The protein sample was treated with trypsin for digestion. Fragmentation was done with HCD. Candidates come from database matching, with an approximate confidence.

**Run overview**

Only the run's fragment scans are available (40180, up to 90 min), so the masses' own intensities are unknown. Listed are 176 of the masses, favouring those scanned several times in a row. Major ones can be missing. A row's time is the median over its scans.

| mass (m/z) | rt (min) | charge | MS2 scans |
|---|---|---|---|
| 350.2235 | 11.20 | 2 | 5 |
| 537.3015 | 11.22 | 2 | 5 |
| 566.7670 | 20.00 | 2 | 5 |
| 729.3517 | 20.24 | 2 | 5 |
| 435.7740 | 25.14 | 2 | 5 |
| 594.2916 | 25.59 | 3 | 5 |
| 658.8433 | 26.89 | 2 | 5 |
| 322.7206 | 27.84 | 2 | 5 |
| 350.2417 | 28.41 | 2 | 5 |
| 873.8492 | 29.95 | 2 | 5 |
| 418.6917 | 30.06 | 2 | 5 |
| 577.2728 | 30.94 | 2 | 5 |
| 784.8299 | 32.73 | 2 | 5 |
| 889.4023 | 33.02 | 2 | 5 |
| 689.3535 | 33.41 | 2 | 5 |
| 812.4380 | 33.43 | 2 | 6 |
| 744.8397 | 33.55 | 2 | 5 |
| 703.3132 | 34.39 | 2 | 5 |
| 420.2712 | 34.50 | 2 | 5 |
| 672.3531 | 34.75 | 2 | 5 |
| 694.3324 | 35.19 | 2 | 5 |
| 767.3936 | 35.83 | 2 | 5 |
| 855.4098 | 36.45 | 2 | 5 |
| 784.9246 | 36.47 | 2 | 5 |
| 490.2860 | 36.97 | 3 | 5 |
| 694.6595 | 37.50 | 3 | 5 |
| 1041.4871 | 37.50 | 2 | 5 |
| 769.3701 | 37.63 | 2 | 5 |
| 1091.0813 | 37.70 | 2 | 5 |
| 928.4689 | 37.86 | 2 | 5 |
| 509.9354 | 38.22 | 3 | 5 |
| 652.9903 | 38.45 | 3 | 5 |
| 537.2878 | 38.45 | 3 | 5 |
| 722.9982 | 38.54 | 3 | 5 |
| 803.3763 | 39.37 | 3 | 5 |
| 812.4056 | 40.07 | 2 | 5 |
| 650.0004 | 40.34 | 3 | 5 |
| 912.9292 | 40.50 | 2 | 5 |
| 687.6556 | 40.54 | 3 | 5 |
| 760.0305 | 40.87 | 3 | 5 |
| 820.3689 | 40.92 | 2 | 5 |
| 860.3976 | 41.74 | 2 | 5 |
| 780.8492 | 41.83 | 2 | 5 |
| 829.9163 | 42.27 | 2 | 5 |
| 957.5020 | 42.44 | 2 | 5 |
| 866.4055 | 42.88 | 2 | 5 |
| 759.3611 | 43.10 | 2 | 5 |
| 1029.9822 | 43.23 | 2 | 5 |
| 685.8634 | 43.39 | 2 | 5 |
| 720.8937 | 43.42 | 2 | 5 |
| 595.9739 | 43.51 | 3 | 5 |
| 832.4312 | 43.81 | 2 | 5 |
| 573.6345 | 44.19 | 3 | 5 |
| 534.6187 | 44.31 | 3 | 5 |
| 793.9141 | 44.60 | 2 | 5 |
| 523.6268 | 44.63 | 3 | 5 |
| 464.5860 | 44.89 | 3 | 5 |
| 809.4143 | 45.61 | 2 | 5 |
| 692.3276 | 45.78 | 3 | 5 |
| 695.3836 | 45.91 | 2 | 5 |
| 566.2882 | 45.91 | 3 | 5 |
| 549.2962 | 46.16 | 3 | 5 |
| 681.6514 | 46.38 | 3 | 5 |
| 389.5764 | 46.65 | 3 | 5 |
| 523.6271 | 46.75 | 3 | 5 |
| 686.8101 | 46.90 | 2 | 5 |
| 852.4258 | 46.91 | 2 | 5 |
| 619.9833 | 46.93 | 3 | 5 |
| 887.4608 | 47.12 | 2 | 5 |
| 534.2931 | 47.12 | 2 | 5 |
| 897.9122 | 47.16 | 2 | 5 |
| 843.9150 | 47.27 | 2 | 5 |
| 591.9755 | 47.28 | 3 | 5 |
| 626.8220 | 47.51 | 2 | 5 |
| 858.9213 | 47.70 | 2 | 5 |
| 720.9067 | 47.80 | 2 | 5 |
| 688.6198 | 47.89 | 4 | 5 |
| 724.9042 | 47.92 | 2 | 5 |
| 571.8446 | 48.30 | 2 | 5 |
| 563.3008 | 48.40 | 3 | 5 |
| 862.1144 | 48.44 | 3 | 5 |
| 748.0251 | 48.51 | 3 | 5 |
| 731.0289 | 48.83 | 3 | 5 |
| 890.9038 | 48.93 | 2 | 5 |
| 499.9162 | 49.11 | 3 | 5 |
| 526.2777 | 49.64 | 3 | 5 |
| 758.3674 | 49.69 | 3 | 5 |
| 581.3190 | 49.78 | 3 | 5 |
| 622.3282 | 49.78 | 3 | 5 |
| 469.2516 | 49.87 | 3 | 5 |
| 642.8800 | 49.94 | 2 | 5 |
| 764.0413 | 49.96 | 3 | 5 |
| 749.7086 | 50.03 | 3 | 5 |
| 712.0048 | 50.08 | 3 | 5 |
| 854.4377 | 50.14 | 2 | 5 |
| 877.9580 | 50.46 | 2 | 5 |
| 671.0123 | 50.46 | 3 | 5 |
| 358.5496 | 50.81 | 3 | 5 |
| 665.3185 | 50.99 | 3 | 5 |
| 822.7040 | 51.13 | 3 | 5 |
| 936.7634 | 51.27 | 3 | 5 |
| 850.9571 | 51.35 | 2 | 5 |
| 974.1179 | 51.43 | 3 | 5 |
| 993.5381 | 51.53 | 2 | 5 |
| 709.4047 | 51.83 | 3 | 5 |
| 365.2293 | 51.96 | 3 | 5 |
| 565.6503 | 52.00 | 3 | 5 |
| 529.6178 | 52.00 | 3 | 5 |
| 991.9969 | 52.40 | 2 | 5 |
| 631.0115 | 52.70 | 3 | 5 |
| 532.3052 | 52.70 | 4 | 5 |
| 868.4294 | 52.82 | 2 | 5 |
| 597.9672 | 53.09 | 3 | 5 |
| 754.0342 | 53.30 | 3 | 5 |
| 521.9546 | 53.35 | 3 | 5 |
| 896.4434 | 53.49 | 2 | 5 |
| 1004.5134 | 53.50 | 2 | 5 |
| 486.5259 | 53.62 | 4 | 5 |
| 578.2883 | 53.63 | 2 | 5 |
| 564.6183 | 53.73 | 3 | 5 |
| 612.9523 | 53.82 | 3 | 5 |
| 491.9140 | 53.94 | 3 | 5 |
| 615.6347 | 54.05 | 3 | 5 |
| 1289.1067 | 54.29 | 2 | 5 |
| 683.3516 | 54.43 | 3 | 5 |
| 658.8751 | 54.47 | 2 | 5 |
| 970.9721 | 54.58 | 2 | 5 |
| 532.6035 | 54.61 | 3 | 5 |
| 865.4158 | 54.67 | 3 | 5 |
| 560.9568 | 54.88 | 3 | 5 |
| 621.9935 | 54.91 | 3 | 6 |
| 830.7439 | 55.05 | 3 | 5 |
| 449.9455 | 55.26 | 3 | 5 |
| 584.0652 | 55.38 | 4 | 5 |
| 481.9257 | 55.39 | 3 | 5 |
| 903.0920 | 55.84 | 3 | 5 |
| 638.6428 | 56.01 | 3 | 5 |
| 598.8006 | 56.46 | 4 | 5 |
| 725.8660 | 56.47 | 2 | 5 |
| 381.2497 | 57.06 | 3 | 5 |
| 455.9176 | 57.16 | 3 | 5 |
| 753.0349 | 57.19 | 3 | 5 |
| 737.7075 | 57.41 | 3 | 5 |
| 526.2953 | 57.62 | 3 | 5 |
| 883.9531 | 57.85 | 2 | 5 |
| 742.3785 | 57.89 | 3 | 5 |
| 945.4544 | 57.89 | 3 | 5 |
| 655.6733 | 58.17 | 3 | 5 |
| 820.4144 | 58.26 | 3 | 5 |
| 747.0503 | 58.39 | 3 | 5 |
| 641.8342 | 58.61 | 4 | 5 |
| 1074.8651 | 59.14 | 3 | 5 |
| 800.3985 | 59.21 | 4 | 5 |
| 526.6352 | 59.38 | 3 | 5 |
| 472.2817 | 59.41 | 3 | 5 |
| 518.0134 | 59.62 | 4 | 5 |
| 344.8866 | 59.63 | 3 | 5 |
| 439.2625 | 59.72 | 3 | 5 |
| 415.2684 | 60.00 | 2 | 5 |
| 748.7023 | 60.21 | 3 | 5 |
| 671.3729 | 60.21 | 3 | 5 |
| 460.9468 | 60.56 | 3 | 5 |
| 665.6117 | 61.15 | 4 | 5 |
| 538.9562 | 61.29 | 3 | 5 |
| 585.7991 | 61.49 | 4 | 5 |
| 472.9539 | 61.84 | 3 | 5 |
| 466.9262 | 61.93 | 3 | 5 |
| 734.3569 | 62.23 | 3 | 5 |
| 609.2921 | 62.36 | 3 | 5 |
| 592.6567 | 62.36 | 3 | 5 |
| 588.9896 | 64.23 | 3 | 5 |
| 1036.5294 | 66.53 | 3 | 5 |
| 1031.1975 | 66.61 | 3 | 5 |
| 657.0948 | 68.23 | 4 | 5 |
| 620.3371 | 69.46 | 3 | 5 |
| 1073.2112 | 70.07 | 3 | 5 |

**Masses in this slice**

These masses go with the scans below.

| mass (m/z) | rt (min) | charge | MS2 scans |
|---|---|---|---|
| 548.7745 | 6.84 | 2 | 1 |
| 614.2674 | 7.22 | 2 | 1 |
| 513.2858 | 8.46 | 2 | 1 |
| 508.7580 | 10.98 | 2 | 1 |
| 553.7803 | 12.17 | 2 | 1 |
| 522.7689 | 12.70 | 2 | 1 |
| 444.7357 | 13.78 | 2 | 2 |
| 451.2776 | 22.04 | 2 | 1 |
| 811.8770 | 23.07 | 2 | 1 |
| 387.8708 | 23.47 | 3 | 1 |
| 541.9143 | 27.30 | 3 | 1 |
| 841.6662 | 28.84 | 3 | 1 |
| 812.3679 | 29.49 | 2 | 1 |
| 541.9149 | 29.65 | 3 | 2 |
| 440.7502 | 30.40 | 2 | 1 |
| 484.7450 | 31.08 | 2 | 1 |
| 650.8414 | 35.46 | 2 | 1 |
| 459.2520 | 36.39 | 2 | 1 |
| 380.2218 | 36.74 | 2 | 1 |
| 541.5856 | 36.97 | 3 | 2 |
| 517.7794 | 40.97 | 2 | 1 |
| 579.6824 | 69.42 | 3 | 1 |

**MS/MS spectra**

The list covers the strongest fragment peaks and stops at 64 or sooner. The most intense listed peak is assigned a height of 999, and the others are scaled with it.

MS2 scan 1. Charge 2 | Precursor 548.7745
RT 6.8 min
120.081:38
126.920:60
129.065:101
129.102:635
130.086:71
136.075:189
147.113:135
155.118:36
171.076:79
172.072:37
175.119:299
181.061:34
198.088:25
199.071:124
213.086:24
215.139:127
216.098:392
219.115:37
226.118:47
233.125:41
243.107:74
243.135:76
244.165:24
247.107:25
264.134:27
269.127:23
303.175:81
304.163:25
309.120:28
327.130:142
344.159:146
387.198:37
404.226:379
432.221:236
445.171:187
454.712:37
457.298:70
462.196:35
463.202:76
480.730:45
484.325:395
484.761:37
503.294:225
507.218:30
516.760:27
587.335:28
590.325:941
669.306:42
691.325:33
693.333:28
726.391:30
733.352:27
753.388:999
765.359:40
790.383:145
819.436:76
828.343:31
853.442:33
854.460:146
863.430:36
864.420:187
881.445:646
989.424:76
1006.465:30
Top hit: TNQYSVTQR
Est. probability: 99%
Competing matches: none close
Assignments: 753.39 y6 | 590.33 y5 | 881.45 y7 | 216.10 b2 | 404.23 y3 | 175.12 y1 | 432.22 y7-H2O++ | 503.29 y4 | 136.08 immonium Y | 864.42 y7-NH3 | 344.16 b3 | 327.13 b3-NH3 | 199.07 b2-NH3 | 303.18 y2 | 243.11 internal NQ | 387.20 y3-NH3 | 863.43 y7-H2O | 507.22 b4 | 198.09 b2-H2O

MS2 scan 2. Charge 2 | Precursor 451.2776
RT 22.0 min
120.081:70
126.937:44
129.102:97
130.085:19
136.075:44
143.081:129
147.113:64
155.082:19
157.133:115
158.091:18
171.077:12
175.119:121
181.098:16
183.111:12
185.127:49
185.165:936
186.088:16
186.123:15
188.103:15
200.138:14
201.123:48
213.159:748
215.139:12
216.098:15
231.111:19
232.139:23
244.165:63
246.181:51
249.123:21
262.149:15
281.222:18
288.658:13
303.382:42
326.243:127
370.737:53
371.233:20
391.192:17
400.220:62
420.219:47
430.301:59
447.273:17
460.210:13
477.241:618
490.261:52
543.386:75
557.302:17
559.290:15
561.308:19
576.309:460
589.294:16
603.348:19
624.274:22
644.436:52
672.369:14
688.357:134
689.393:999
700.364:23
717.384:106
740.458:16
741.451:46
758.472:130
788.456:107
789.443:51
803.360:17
Top hit: AANTLAIVK isolated at M+1
Est. probability: 90%
Competing matches: none close
Assignments: 758.47 y7 | 143.08 b2 | 129.10 y1-H2O | 543.39 y5 | 147.11 y1 | 430.30 y4 | 370.74 y7-H2O++ | 644.44 y6 | 246.18 y2 | 741.45 y7-NH3 | 130.09 y1-NH3 | 740.46 y7-H2O

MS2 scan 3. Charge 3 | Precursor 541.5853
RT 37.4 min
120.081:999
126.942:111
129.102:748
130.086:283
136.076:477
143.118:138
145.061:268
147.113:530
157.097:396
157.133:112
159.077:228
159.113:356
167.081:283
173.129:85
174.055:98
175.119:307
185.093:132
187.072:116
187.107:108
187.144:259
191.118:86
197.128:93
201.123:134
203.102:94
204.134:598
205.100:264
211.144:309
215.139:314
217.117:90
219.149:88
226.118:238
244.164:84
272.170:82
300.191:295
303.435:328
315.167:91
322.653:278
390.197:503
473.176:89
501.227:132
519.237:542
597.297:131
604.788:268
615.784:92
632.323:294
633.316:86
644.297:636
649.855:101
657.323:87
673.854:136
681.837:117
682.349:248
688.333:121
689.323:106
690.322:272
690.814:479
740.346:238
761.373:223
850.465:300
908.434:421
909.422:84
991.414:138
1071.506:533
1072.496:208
Top hit: GSVNGHYFEIEGEGK
Est. probability: 99%
Competing matches: none close
Assignments: 120.08 immonium F | 129.10 y1-H2O | 204.13 y2 | 519.24 y5 | 1071.51 y9 | 147.11 y1 | 390.20 y4 | 136.08 immonium Y | 908.43 y8 | 632.32 y6 | 130.09 y1-NH3 | 690.32 y12++ | 145.06 b2 | 604.79 y10++ | 226.12 b3-H2O | 159.08 internal EG-CO | 761.37 y7 | 991.41 b9 | 501.23 y5-H2O | 187.07 internal EG | 187.11 y2-NH3 | 315.17 y3-H2O

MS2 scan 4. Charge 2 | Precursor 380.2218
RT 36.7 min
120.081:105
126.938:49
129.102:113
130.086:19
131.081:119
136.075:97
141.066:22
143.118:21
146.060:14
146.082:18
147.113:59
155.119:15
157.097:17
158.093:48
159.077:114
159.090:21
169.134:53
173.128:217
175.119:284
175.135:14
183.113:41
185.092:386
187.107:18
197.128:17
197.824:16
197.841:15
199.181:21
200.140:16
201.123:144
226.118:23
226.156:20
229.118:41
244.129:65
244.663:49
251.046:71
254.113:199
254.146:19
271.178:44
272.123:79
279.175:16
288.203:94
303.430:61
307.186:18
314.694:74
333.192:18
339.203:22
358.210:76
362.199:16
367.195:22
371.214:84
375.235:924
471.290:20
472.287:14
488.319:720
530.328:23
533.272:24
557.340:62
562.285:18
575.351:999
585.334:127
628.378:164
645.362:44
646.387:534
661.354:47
Top hit: (ac)-AASISLR
Est. probability: 35%
Competing matches: (ac)-AASLSIR (30%); (ac)-AASLSLR (30%)
Assignments (top candidate): 575.35 y5 | 375.24 y3 | 488.32 y4 | 646.39 y6 | 185.09 b2 | 175.12 y1 | 173.13 internal SI-CO | 254.11 b3-H2O | 628.38 y6-H2O | 201.12 internal SI | 131.08 internal AS-CO | 159.08 internal AS | 288.20 y2 | 371.21 parent-H2O++ | 272.12 b3 | 358.21 y3-NH3 | 314.69 y6-H2O++ | 244.13 a3 | 557.34 y5-H2O | 244.66 y4++ | 158.09 y1-NH3 | 271.18 y2-NH3 | 183.11 internal SI-H2O | 141.07 internal AS-H2O | 367.20 b4-H2O | 471.29 y4-NH3 | 157.10 a2 | 279.18 y5-H2O++

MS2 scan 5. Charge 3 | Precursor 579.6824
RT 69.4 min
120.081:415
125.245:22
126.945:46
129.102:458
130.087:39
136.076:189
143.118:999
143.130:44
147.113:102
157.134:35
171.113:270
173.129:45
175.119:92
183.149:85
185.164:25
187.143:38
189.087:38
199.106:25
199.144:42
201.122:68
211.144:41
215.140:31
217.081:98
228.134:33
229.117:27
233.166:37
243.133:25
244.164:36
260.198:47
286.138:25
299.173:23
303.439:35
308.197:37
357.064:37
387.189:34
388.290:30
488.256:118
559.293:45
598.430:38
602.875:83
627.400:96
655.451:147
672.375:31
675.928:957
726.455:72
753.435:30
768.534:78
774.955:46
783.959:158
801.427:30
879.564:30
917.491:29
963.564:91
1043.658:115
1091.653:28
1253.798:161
Top hit: GIDTPPIFQLGPIKIK
Est. probability: 99%
Competing matches: none close
Assignments: 143.12 a2 | 675.93 y12++ | 129.10 y1-H2O | 120.08 immonium F | 171.11 b2 | 1253.80 y11 | 783.96 y14++ | 655.45 y6 | 1043.66 y9 | 147.11 y1 | 217.08 internal DT | 627.40 y11++ | 183.15 internal PI-CO | 768.53 y7 | 726.46 y13++ | 201.12 internal ID-CO | 260.20 y2 | 774.96 y14-H2O++ | 211.14 internal PI | 130.09 y1-NH3 | 598.43 y5 | 189.09 internal DT-CO | 308.20 internal PPI | 387.19 b4 | 879.56 y8-NH3 | 388.29 y3 | 229.12 internal ID | 199.11 internal TP | 286.14 b3 | 299.17 internal QLG

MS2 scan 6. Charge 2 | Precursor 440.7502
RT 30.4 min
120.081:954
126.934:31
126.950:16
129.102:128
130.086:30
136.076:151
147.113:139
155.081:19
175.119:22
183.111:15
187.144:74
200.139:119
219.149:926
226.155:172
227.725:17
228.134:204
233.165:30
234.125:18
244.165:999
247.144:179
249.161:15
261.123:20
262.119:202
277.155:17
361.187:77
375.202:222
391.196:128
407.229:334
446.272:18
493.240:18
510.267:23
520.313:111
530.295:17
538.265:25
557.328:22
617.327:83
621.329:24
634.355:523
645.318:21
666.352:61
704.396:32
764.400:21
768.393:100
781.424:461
Top hit: VFNIYPK
Est. probability: 99%
Competing matches: none close
Assignments: 244.17 y2 | 120.08 immonium F | 219.15 a2 | 634.36 y5 | 781.42 y6 | 407.23 y3 | 375.20 internal FNI | 228.13 internal NI | 262.12 internal FN | 247.14 b2 | 226.16 y2-H2O | 136.08 immonium Y | 147.11 y1 | 391.20 internal NIY | 129.10 y1-H2O | 200.14 internal NI-CO | 520.31 y4 | 617.33 y5-NH3 | 361.19 b3 | 130.09 y1-NH3 | 538.27 internal FNIY | 764.40 y6-NH3 | 261.12 internal YP | 234.13 internal FN-CO | 277.16 internal IY | 249.16 internal IY-CO

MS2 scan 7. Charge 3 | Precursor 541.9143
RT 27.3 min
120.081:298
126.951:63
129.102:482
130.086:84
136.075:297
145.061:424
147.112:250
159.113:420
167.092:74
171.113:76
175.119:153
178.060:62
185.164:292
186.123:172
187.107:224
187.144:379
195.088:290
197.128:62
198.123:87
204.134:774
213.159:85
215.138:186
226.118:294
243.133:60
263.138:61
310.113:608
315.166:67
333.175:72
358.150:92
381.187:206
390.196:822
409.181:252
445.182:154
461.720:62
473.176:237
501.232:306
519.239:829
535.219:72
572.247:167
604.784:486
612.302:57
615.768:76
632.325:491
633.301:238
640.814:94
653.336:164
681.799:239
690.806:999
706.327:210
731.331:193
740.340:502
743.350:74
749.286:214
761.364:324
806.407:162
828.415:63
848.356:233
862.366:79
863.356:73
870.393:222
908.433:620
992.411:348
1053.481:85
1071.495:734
Compared with scan 3, the neutral mass is about 0.99 Da heavier. The peaks in common include scan 3's y2, y4, y5, y6, y7, y8, y9 and y10++. Shifted by that mass, divided by the ion's charge: that scan's b9 to 992.41, y12++ to 690.81.
Top hit: GSVN(deam)GHYFEIEGEGK
Est. probability: 98%
Competing matches: none close
Assignments: 690.81 y12++ | 519.24 y5 | 390.20 y4 | 204.13 y2 | 1071.50 y9 | 908.43 y8 | 310.11 internal N(deam)GH | 740.34 y13++ | 632.33 y6 | 604.78 y10++ | 129.10 y1-H2O | 145.06 b2 | 992.41 b9 | 761.36 y7 | 501.23 y5-H2O | 120.08 immonium F | 136.08 immonium Y | 226.12 b3-H2O | 195.09 internal GH | 409.18 internal VN(deam)GH | 147.11 y1 | 681.80 y12-H2O++ | 473.18 internal N(deam)GHY | 187.11 y2-NH3 | 381.19 y7++ | 731.33 y13-H2O++ | 215.14 internal EI-CO | 186.12 y2-H2O | 358.15 internal GHY | 1053.48 y9-H2O | 130.09 y1-NH3 | 167.09 y3++ | 743.35 y7-H2O | 535.22 b6-H2O | 333.18 y3 | 315.17 y3-H2O | 243.13 internal EI

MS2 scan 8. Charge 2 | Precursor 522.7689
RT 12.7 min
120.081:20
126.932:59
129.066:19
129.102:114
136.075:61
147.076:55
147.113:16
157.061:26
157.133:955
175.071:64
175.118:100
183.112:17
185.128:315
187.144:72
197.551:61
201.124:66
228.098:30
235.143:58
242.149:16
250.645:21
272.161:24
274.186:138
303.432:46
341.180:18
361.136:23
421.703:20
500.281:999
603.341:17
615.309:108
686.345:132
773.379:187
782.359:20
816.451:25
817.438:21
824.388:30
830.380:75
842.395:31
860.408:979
Top hit: AISSADPEVR
Est. probability: 99%
Competing matches: none close
Assignments: 500.28 y4 | 860.41 y8 | 157.13 a2 | 185.13 b2 | 773.38 y7 | 274.19 y2 | 686.35 y6 | 615.31 y5 | 175.12 y1 | 201.12 internal IS | 175.07 internal SS | 147.08 internal SS-CO | 842.40 y8-H2O | 157.06 internal SS-H2O | 272.16 b3 | 361.14 internal SSAD | 421.70 y8-H2O++ | 341.18 b4-H2O | 183.11 internal IS-H2O

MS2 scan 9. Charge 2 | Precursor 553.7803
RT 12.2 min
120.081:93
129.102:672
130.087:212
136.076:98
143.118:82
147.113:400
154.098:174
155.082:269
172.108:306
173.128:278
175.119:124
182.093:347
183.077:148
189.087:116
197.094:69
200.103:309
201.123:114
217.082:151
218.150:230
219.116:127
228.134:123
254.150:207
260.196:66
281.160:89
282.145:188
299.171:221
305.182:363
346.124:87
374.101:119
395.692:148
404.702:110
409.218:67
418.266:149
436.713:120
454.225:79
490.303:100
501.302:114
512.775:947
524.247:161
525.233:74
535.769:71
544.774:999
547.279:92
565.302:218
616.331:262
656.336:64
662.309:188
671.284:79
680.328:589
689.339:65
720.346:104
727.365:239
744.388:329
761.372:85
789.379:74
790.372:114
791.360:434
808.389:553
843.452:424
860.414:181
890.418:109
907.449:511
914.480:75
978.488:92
Top hit: QAVQDM(ox)LSAK
Est. probability: 99%
Competing matches: none close
Assignments: 544.77 parent-H2O++ | 129.10 y1-H2O | 680.33 y6 | 808.39 y7 | 907.45 y8 | 791.36 y7-NH3 | 843.45 y8-CH4SO | 147.11 y1 | 305.18 y3 | 182.09 b2-H2O | 744.39 y7-CH4SO | 200.10 b2 | 172.11 a2 | 616.33 y6-CH4SO | 218.15 y2 | 299.17 b3 | 565.30 y5 | 130.09 y1-NH3 | 282.15 b3-NH3 | 524.25 b5-H2O | 418.27 y4 | 183.08 b2-NH3 | 395.69 y7-H2O++ | 228.13 internal VQ | 201.12 y2-NH3 | 790.37 y7-H2O | 501.30 y5-CH4SO | 978.49 y9 | 281.16 b3-H2O | 671.28 b6-H2O | 525.23 b5-NH3 | 409.22 b4-H2O

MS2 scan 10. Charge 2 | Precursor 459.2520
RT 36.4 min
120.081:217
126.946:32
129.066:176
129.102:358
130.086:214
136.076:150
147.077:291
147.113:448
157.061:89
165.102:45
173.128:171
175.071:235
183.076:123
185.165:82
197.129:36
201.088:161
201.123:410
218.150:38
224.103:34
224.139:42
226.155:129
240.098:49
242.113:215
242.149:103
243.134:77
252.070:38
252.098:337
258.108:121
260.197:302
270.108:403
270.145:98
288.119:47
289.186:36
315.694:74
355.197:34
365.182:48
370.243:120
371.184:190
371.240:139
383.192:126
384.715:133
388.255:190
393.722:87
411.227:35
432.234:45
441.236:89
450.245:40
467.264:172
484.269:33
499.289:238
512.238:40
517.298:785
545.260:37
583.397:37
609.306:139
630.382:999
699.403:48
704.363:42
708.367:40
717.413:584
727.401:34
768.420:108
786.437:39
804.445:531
Top hit: (ac)-ASSLEQLK
Est. probability: 99%
Competing matches: none close
Assignments: 630.38 y5 | 517.30 y4 | 717.41 y6 | 804.45 y7 | 147.11 y1 | 201.12 internal SL | 270.11 b3-H2O | 129.10 y1-H2O | 260.20 y2 | 147.08 internal SS-CO | 499.29 y4-H2O | 175.07 internal SS | 130.09 y1-NH3 | 388.26 y3 | 173.13 internal SL-CO | 201.09 b2 | 383.19 b4-H2O | 183.08 b2-H2O | 258.11 internal EQ | 370.24 y3-H2O | 242.15 internal QL | 157.06 internal SS-H2O | 393.72 y7-H2O++ | 243.13 internal LE | 315.69 y5++ | 240.10 internal EQ-H2O | 699.40 y6-H2O | 288.12 b3 | 450.25 parent-H2O++ | 512.24 b5-H2O | 786.44 y7-H2O

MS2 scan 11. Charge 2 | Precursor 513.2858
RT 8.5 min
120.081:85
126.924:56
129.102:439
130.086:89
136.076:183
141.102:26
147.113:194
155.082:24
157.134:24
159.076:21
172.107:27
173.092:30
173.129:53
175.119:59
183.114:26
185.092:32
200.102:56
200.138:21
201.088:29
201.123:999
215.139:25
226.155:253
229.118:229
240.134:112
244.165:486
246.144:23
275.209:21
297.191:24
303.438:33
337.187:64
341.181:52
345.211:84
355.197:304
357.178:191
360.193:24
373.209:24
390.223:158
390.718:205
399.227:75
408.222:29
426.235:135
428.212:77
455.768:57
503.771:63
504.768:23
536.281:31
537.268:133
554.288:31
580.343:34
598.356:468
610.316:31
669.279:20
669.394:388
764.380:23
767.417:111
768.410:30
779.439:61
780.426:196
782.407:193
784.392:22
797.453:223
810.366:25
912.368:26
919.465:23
Top hit: DIQAPKEPK
Est. probability: 99%
Competing matches: none close
Assignments: 201.12 a2 | 244.17 y2 | 598.36 y5 | 129.10 y1-H2O | 669.39 y6 | 355.20 y3-H2O | 226.16 y2-H2O | 229.12 b2 | 797.45 y7 | 390.72 y7-NH3++ | 780.43 y7-NH3 | 147.11 y1 | 782.41 b7 | 357.18 b3 | 390.22 y7-H2O++ | 426.24 internal APKE | 130.09 y1-NH3 | 428.21 b4 | 399.23 y7++ | 779.44 y7-H2O | 455.77 y8++ | 200.10 internal QA | 580.34 y5-H2O | 172.11 internal QA-CO | 297.19 internal APK | 373.21 y3 | 504.77 parent-NH3++

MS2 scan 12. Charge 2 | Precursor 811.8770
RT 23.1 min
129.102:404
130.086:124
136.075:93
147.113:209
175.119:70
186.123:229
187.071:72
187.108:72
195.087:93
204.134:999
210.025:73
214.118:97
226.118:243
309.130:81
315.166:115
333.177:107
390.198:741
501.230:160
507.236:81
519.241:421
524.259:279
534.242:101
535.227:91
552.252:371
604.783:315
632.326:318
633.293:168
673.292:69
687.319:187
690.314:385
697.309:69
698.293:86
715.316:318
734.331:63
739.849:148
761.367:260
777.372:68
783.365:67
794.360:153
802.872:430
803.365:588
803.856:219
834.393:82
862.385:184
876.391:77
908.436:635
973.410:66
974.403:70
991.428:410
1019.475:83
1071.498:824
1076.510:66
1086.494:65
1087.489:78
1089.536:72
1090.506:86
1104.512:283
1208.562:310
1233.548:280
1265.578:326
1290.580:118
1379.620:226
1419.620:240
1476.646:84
Same neutral mass as scan 3, in a different charge state, but 14 min earlier. Shared peaks include that scan's y4, y5, y6, y7, y8, y9, y10++ and y12++.
Top hit: GSVNGHYFEIEGEGK
Est. probability: 99%
Competing matches: none close
Assignments: 204.13 y2 | 1071.50 y9 | 390.20 y4 | 908.44 y8 | 803.37 parent-NH3++ | 802.87 parent-H2O++ | 519.24 y5 | 991.43 b9 | 129.10 y1-H2O | 690.31 y12++ | 552.25 b6 | 1265.58 y11 | 632.33 y6 | 715.32 b7 | 604.78 y10++ | 1208.56 y10 | 1104.51 b10 | 1233.55 b11 | 524.26 a6 | 761.37 y7 | 226.12 b3-H2O | 1419.62 b13 | 186.12 y2-H2O | 1379.62 y12 | 147.11 y1 | 687.32 a7 | 862.39 b8 | 633.29 y11++ | 501.23 y5-H2O | 739.85 y13++ | 130.09 y1-NH3 | 1290.58 b12 | 315.17 y3-H2O | 333.18 y3 | 534.24 b6-H2O | 214.12 internal VN | 195.09 internal GH | 136.08 immonium Y | 535.23 b6-NH3 | 698.29 b7-NH3 | 1476.65 b14 | 834.39 a8 | 309.13 internal NGH | 1087.49 b10-NH3 | 187.11 y2-NH3 | 187.07 internal EG | 974.40 b9-NH3 | 697.31 b7-H2O | 783.37 y14++ | 973.41 b9-H2O | 1076.51 a10 | 1086.49 b10-H2O

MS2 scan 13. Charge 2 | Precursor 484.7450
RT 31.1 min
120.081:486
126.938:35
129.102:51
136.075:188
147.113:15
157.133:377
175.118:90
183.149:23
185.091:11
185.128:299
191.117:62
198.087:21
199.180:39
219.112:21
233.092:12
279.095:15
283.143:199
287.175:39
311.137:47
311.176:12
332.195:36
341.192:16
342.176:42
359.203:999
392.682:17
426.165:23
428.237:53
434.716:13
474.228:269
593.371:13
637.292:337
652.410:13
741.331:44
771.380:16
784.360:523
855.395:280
Top hit: LAFYDPSR
Est. probability: 98%
Competing matches: none close
Assignments: 359.20 y3 | 784.36 y6 | 120.08 immonium F | 157.13 a2 | 637.29 y5 | 185.13 b2 | 855.40 y7 | 474.23 y4 | 283.14 internal FY-CO | 136.08 immonium Y | 175.12 y1 | 191.12 internal AF-CO | 311.14 internal FY | 342.18 y3-NH3 | 332.20 b3 | 426.17 internal FYD | 219.11 internal AF | 392.68 y6++ | 341.19 y3-H2O | 279.10 internal YD | 185.09 internal PS

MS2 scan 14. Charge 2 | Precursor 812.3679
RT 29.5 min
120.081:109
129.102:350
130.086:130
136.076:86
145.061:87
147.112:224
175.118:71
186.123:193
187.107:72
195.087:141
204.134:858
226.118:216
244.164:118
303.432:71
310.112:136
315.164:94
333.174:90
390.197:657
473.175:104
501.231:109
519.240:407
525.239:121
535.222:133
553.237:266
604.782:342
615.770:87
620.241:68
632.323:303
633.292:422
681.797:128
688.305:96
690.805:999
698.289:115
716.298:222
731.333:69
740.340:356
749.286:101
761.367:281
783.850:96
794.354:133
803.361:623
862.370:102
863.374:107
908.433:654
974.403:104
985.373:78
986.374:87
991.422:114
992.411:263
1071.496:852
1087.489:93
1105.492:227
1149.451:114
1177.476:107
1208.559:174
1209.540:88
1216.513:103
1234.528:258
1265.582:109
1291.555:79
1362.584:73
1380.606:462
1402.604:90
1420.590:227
The same neutral mass as scan 7, in a different charge state, but 2 min later. Recurring here: scan 7's y5, y6, y7, y8, y9, y10++, y12++ and y13++.
Top hit: GSVN(deam)GHYFEIEGEGK
Est. probability: 99%
Competing matches: none close
Assignments: 690.81 y12++ | 204.13 y2 | 1071.50 y9 | 390.20 y4 | 908.43 y8 | 803.36 parent-H2O++ | 1380.61 y12 | 633.29 y11++ | 519.24 y5 | 740.34 y13++ | 129.10 y1-H2O | 604.78 y10++ | 632.32 y6 | 761.37 y7 | 553.24 b6 | 992.41 b9 | 1234.53 b11 | 1420.59 b13 | 1105.49 b10 | 147.11 y1 | 716.30 b7 | 226.12 b3-H2O | 186.12 y2-H2O | 1208.56 y10 | 195.09 internal GH | 310.11 internal N(deam)GH | 535.22 b6-H2O | 130.09 y1-NH3 | 681.80 y12-H2O++ | 525.24 a6 | 698.29 b7-H2O | 120.08 immonium F | 1265.58 y11 | 501.23 y5-H2O | 863.37 b8 | 473.18 internal N(deam)GHY | 974.40 b9-H2O | 1216.51 b11-H2O | 783.85 y14++ | 688.31 a7 | 315.16 y3-H2O | 1087.49 b10-H2O | 333.17 y3 | 145.06 b2 | 136.08 immonium Y | 1291.56 b12 | 1362.58 y12-H2O | 187.11 y2-NH3 | 731.33 y13-H2O++

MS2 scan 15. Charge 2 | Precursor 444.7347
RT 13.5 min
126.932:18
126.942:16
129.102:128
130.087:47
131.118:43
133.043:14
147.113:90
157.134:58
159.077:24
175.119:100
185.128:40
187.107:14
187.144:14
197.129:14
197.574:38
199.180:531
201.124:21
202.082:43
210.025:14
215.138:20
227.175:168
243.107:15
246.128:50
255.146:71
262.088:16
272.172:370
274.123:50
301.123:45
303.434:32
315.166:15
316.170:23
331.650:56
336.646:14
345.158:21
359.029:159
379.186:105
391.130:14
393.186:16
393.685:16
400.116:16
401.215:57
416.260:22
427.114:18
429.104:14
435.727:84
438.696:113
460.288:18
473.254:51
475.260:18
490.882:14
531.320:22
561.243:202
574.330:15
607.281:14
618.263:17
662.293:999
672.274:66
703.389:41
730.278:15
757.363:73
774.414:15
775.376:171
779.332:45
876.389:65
Top hit: LLTC(cam)EPR
Est. probability: 99%
Competing matches: none close
Assignments: 662.29 y5 | 199.18 a2 | 272.17 y2 | 561.24 y4 | 775.38 y6 | 227.18 b2 | 379.19 y6-H2O++ | 175.12 y1 | 435.73 parent-H2O++ | 757.36 y6-H2O | 255.15 y2-NH3 | 401.22 y3 | 331.65 y5++ | 215.14 internal LT | 133.04 immonium C(cam) | 197.13 internal LT-H2O | 391.13 internal TC(cam)E | 187.14 internal LT-CO

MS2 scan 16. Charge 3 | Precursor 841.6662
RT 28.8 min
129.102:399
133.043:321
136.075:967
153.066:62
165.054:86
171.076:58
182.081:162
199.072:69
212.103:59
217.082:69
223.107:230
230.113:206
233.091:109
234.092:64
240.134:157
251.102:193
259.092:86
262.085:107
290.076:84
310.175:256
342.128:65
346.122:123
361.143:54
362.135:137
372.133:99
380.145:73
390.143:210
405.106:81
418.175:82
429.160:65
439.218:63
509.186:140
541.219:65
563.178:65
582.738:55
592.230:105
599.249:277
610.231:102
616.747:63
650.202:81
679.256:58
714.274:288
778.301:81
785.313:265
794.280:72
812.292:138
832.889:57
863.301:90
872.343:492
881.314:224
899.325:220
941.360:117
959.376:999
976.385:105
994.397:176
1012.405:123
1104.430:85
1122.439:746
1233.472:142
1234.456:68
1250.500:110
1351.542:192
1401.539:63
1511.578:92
Top hit: unknown

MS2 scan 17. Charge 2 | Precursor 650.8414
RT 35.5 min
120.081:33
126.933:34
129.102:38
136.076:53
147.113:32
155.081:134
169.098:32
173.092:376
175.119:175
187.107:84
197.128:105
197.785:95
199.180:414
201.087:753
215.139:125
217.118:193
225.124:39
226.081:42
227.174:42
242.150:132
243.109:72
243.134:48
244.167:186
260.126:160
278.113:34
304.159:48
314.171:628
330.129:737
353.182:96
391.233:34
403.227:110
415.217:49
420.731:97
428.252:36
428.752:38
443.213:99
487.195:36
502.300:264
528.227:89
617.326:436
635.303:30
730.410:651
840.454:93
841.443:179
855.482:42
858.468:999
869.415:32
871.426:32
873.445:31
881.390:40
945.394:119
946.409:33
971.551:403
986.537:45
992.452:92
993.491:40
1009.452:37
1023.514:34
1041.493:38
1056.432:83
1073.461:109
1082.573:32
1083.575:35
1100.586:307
Top hit: AEEIQIDVVER
Est. probability: 99%
Competing matches: none close
Assignments: 858.47 y7 | 201.09 b2 | 330.13 b3 | 730.41 y6 | 314.17 internal DVV | 617.33 y5 | 971.55 y8 | 173.09 a2 | 1100.59 y9 | 502.30 y4 | 841.44 y7-NH3 | 175.12 y1 | 242.15 internal IQ | 215.14 internal EI-CO | 403.23 y3 | 443.21 b4 | 420.73 y7-H2O++ | 840.45 y7-H2O | 415.22 a4 | 304.16 y2 | 243.13 internal EI | 225.12 internal EI-H2O | 1083.58 y9-NH3

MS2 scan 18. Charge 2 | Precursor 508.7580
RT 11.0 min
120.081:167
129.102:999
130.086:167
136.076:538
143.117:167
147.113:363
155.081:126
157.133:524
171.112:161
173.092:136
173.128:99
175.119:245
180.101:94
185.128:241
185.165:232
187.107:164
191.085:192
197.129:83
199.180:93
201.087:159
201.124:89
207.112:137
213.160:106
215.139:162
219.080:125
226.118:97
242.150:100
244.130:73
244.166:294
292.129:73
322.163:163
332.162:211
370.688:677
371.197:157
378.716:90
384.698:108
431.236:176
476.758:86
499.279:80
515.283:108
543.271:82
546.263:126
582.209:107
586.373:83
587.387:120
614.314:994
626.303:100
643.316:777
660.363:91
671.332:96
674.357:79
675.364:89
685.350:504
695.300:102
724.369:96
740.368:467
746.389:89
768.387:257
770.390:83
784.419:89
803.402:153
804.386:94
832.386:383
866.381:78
Top hit: ALM(ox)APGSEPK
Est. probability: 99%
Competing matches: none close
Assignments: 129.10 y1-H2O | 614.31 y6 | 157.13 a2 | 685.35 y7 | 832.39 y8 | 147.11 y1 | 244.17 y2 | 768.39 y8-CH4SO | 185.13 b2 | 332.16 b3 | 130.09 y1-NH3 | 226.12 internal APG | 476.76 parent-CH4SO++

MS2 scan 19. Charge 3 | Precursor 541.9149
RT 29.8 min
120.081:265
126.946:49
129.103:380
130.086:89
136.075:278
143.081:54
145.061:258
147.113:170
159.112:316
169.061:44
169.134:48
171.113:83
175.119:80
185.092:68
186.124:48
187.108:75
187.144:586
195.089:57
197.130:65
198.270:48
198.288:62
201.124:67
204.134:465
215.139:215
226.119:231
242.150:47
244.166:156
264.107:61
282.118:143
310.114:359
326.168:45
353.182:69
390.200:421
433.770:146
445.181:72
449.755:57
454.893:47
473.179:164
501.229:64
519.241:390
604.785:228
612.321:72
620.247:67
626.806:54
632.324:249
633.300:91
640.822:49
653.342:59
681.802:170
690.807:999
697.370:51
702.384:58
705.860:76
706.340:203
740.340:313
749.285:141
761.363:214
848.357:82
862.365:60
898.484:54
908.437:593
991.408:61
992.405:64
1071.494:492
The same neutral mass as scan 14, at another charge and at about the same time. Shared peaks include scan 14's y6, y7, y8, y9, y10++, y11++, y12++ and y13++.
Top hit: GSVN(deam)GHYFEIEGEGK
Est. probability: 98%
Competing matches: none close
Assignments: 690.81 y12++ | 908.44 y8 | 1071.49 y9 | 204.13 y2 | 390.20 y4 | 519.24 y5 | 129.10 y1-H2O | 310.11 internal N(deam)GH | 740.34 y13++ | 136.08 immonium Y | 120.08 immonium F | 145.06 b2 | 632.32 y6 | 226.12 b3-H2O | 604.79 y10++ | 761.36 y7 | 681.80 y12-H2O++ | 147.11 y1 | 473.18 internal N(deam)GHY | 633.30 y11++ | 130.09 y1-NH3 | 187.11 y2-NH3 | 501.23 y5-H2O | 992.41 b9 | 195.09 internal GH | 186.12 y2-H2O

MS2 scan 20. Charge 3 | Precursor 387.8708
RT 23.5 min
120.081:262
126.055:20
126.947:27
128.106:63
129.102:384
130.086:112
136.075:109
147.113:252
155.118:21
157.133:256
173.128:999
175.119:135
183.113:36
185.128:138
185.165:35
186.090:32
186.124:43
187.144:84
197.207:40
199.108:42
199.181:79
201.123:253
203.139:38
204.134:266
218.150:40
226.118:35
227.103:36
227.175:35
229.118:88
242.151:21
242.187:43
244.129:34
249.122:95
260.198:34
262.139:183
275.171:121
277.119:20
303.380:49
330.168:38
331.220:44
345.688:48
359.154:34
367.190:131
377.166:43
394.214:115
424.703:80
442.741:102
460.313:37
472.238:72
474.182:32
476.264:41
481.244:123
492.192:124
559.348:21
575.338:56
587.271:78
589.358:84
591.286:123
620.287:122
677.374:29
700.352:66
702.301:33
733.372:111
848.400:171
Top hit: SIIDLKDDDK
Est. probability: 99%
Competing matches: none close
Assignments: 173.13 a2 | 129.10 y1-H2O | 201.12 b2 | 147.11 y1 | 262.14 y2 | 848.40 y7 | 367.19 y6++ | 492.19 y4 | 481.24 y8++ | 620.29 y5 | 130.09 y1-NH3 | 733.37 y6 | 229.12 internal ID | 424.70 y7++ | 199.18 internal II-CO | 472.24 y8-H2O++ | 242.19 internal LK | 377.17 y3 | 183.11 b2-H2O | 227.18 internal II | 359.15 y3-H2O | 244.13 y2-H2O | 474.18 y4-H2O

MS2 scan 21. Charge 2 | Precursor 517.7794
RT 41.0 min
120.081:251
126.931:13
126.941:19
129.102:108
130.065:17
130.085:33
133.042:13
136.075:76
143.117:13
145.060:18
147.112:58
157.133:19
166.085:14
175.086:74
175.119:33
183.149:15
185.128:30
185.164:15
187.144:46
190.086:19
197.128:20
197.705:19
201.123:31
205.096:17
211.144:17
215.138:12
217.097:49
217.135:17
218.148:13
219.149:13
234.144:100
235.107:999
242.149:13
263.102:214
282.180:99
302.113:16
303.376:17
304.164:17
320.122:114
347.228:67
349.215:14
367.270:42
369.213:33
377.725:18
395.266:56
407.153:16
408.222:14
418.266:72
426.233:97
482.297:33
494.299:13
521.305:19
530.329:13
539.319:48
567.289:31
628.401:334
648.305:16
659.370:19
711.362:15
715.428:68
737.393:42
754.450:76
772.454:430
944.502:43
Top hit: DFGSPLAISK
Est. probability: 99%
Competing matches: none close
Assignments: 235.11 a2 | 772.45 y8 | 628.40 y6 | 120.08 immonium F | 263.10 b2 | 320.12 b3 | 129.10 y1-H2O | 234.14 y2 | 282.18 internal PLA | 754.45 y8-H2O | 418.27 y4 | 715.43 y7 | 347.23 y3 | 147.11 y1 | 395.27 internal PLAI | 369.21 internal SPLA | 130.09 y1-NH3 | 482.30 internal PLAIS | 201.12 internal IS | 185.13 internal LA | 157.13 internal LA-CO | 145.06 internal GS | 377.73 y8-H2O++ | 211.14 internal PL | 205.10 internal FG | 302.11 b3-H2O | 407.15 b4 | 183.15 internal PL-CO | 349.22 y7-H2O++

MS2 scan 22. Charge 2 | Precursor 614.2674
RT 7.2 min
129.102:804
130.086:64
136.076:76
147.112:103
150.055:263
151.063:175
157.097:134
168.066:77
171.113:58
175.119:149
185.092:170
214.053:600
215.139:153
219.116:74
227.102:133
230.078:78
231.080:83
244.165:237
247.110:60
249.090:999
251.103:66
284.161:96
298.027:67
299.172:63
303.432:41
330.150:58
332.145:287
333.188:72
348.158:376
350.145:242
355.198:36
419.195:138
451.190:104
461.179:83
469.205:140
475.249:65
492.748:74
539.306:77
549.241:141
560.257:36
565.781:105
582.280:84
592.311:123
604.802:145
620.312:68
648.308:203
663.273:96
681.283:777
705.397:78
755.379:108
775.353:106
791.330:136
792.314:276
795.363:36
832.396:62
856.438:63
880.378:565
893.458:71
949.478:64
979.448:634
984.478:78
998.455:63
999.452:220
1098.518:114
Top hit: TM(ox)VAQPDHPES
Est. probability: 99%
Competing matches: none close
Assignments: 249.09 b2 | 681.28 y6 | 979.45 y9 | 880.38 y8 | 348.16 b3 | 332.15 y3 | 792.31 y7-NH3 | 350.15 internal PDH | 185.09 b2-CH4SO | 469.21 y4 | 419.20 b4 | 791.33 y7-H2O | 227.10 internal PE | 451.19 y4-H2O | 284.16 b3-CH4SO | 663.27 y6-H2O | 231.08 b2-H2O | 219.12 internal M(ox)V-CO | 299.17 internal VAQ | 832.40 b8-CH4SO | 247.11 internal M(ox)V | 330.15 b3-H2O | 171.11 internal VA | 355.20 b4-CH4SO

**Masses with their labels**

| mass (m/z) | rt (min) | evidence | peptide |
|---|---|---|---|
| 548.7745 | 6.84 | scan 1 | TNQYSVTQR |
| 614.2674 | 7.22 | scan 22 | TM(ox)VAQPDHPES |
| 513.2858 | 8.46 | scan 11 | DIQAPKEPK |
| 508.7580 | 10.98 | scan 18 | ALM(ox)APGSEPK |
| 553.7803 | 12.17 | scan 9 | QAVQDM(ox)LSAK |
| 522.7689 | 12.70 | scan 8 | AISSADPEVR |
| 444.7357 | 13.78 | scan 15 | LLTC(cam)EPR |
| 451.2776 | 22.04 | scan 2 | AANTLAIVK isolated at M+1 |
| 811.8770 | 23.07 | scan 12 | GSVNGHYFEIEGEGK |
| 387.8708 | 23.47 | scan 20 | SIIDLKDDDK |
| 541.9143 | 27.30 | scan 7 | GSVN(deam)GHYFEIEGEGK |
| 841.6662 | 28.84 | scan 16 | no label |
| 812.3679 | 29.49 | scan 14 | GSVN(deam)GHYFEIEGEGK |
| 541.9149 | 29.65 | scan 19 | GSVN(deam)GHYFEIEGEGK |
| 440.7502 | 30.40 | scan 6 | VFNIYPK |
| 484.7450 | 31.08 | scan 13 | LAFYDPSR |
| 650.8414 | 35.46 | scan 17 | AEEIQIDVVER |
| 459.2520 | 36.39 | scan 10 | (ac)-ASSLEQLK |
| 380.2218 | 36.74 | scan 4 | (ac)-AASISLR (I or L uncertain) |
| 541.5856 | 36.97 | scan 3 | GSVNGHYFEIEGEGK |
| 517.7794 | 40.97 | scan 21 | DFGSPLAISK |
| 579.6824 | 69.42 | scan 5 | GIDTPPIFQLGPIKIK |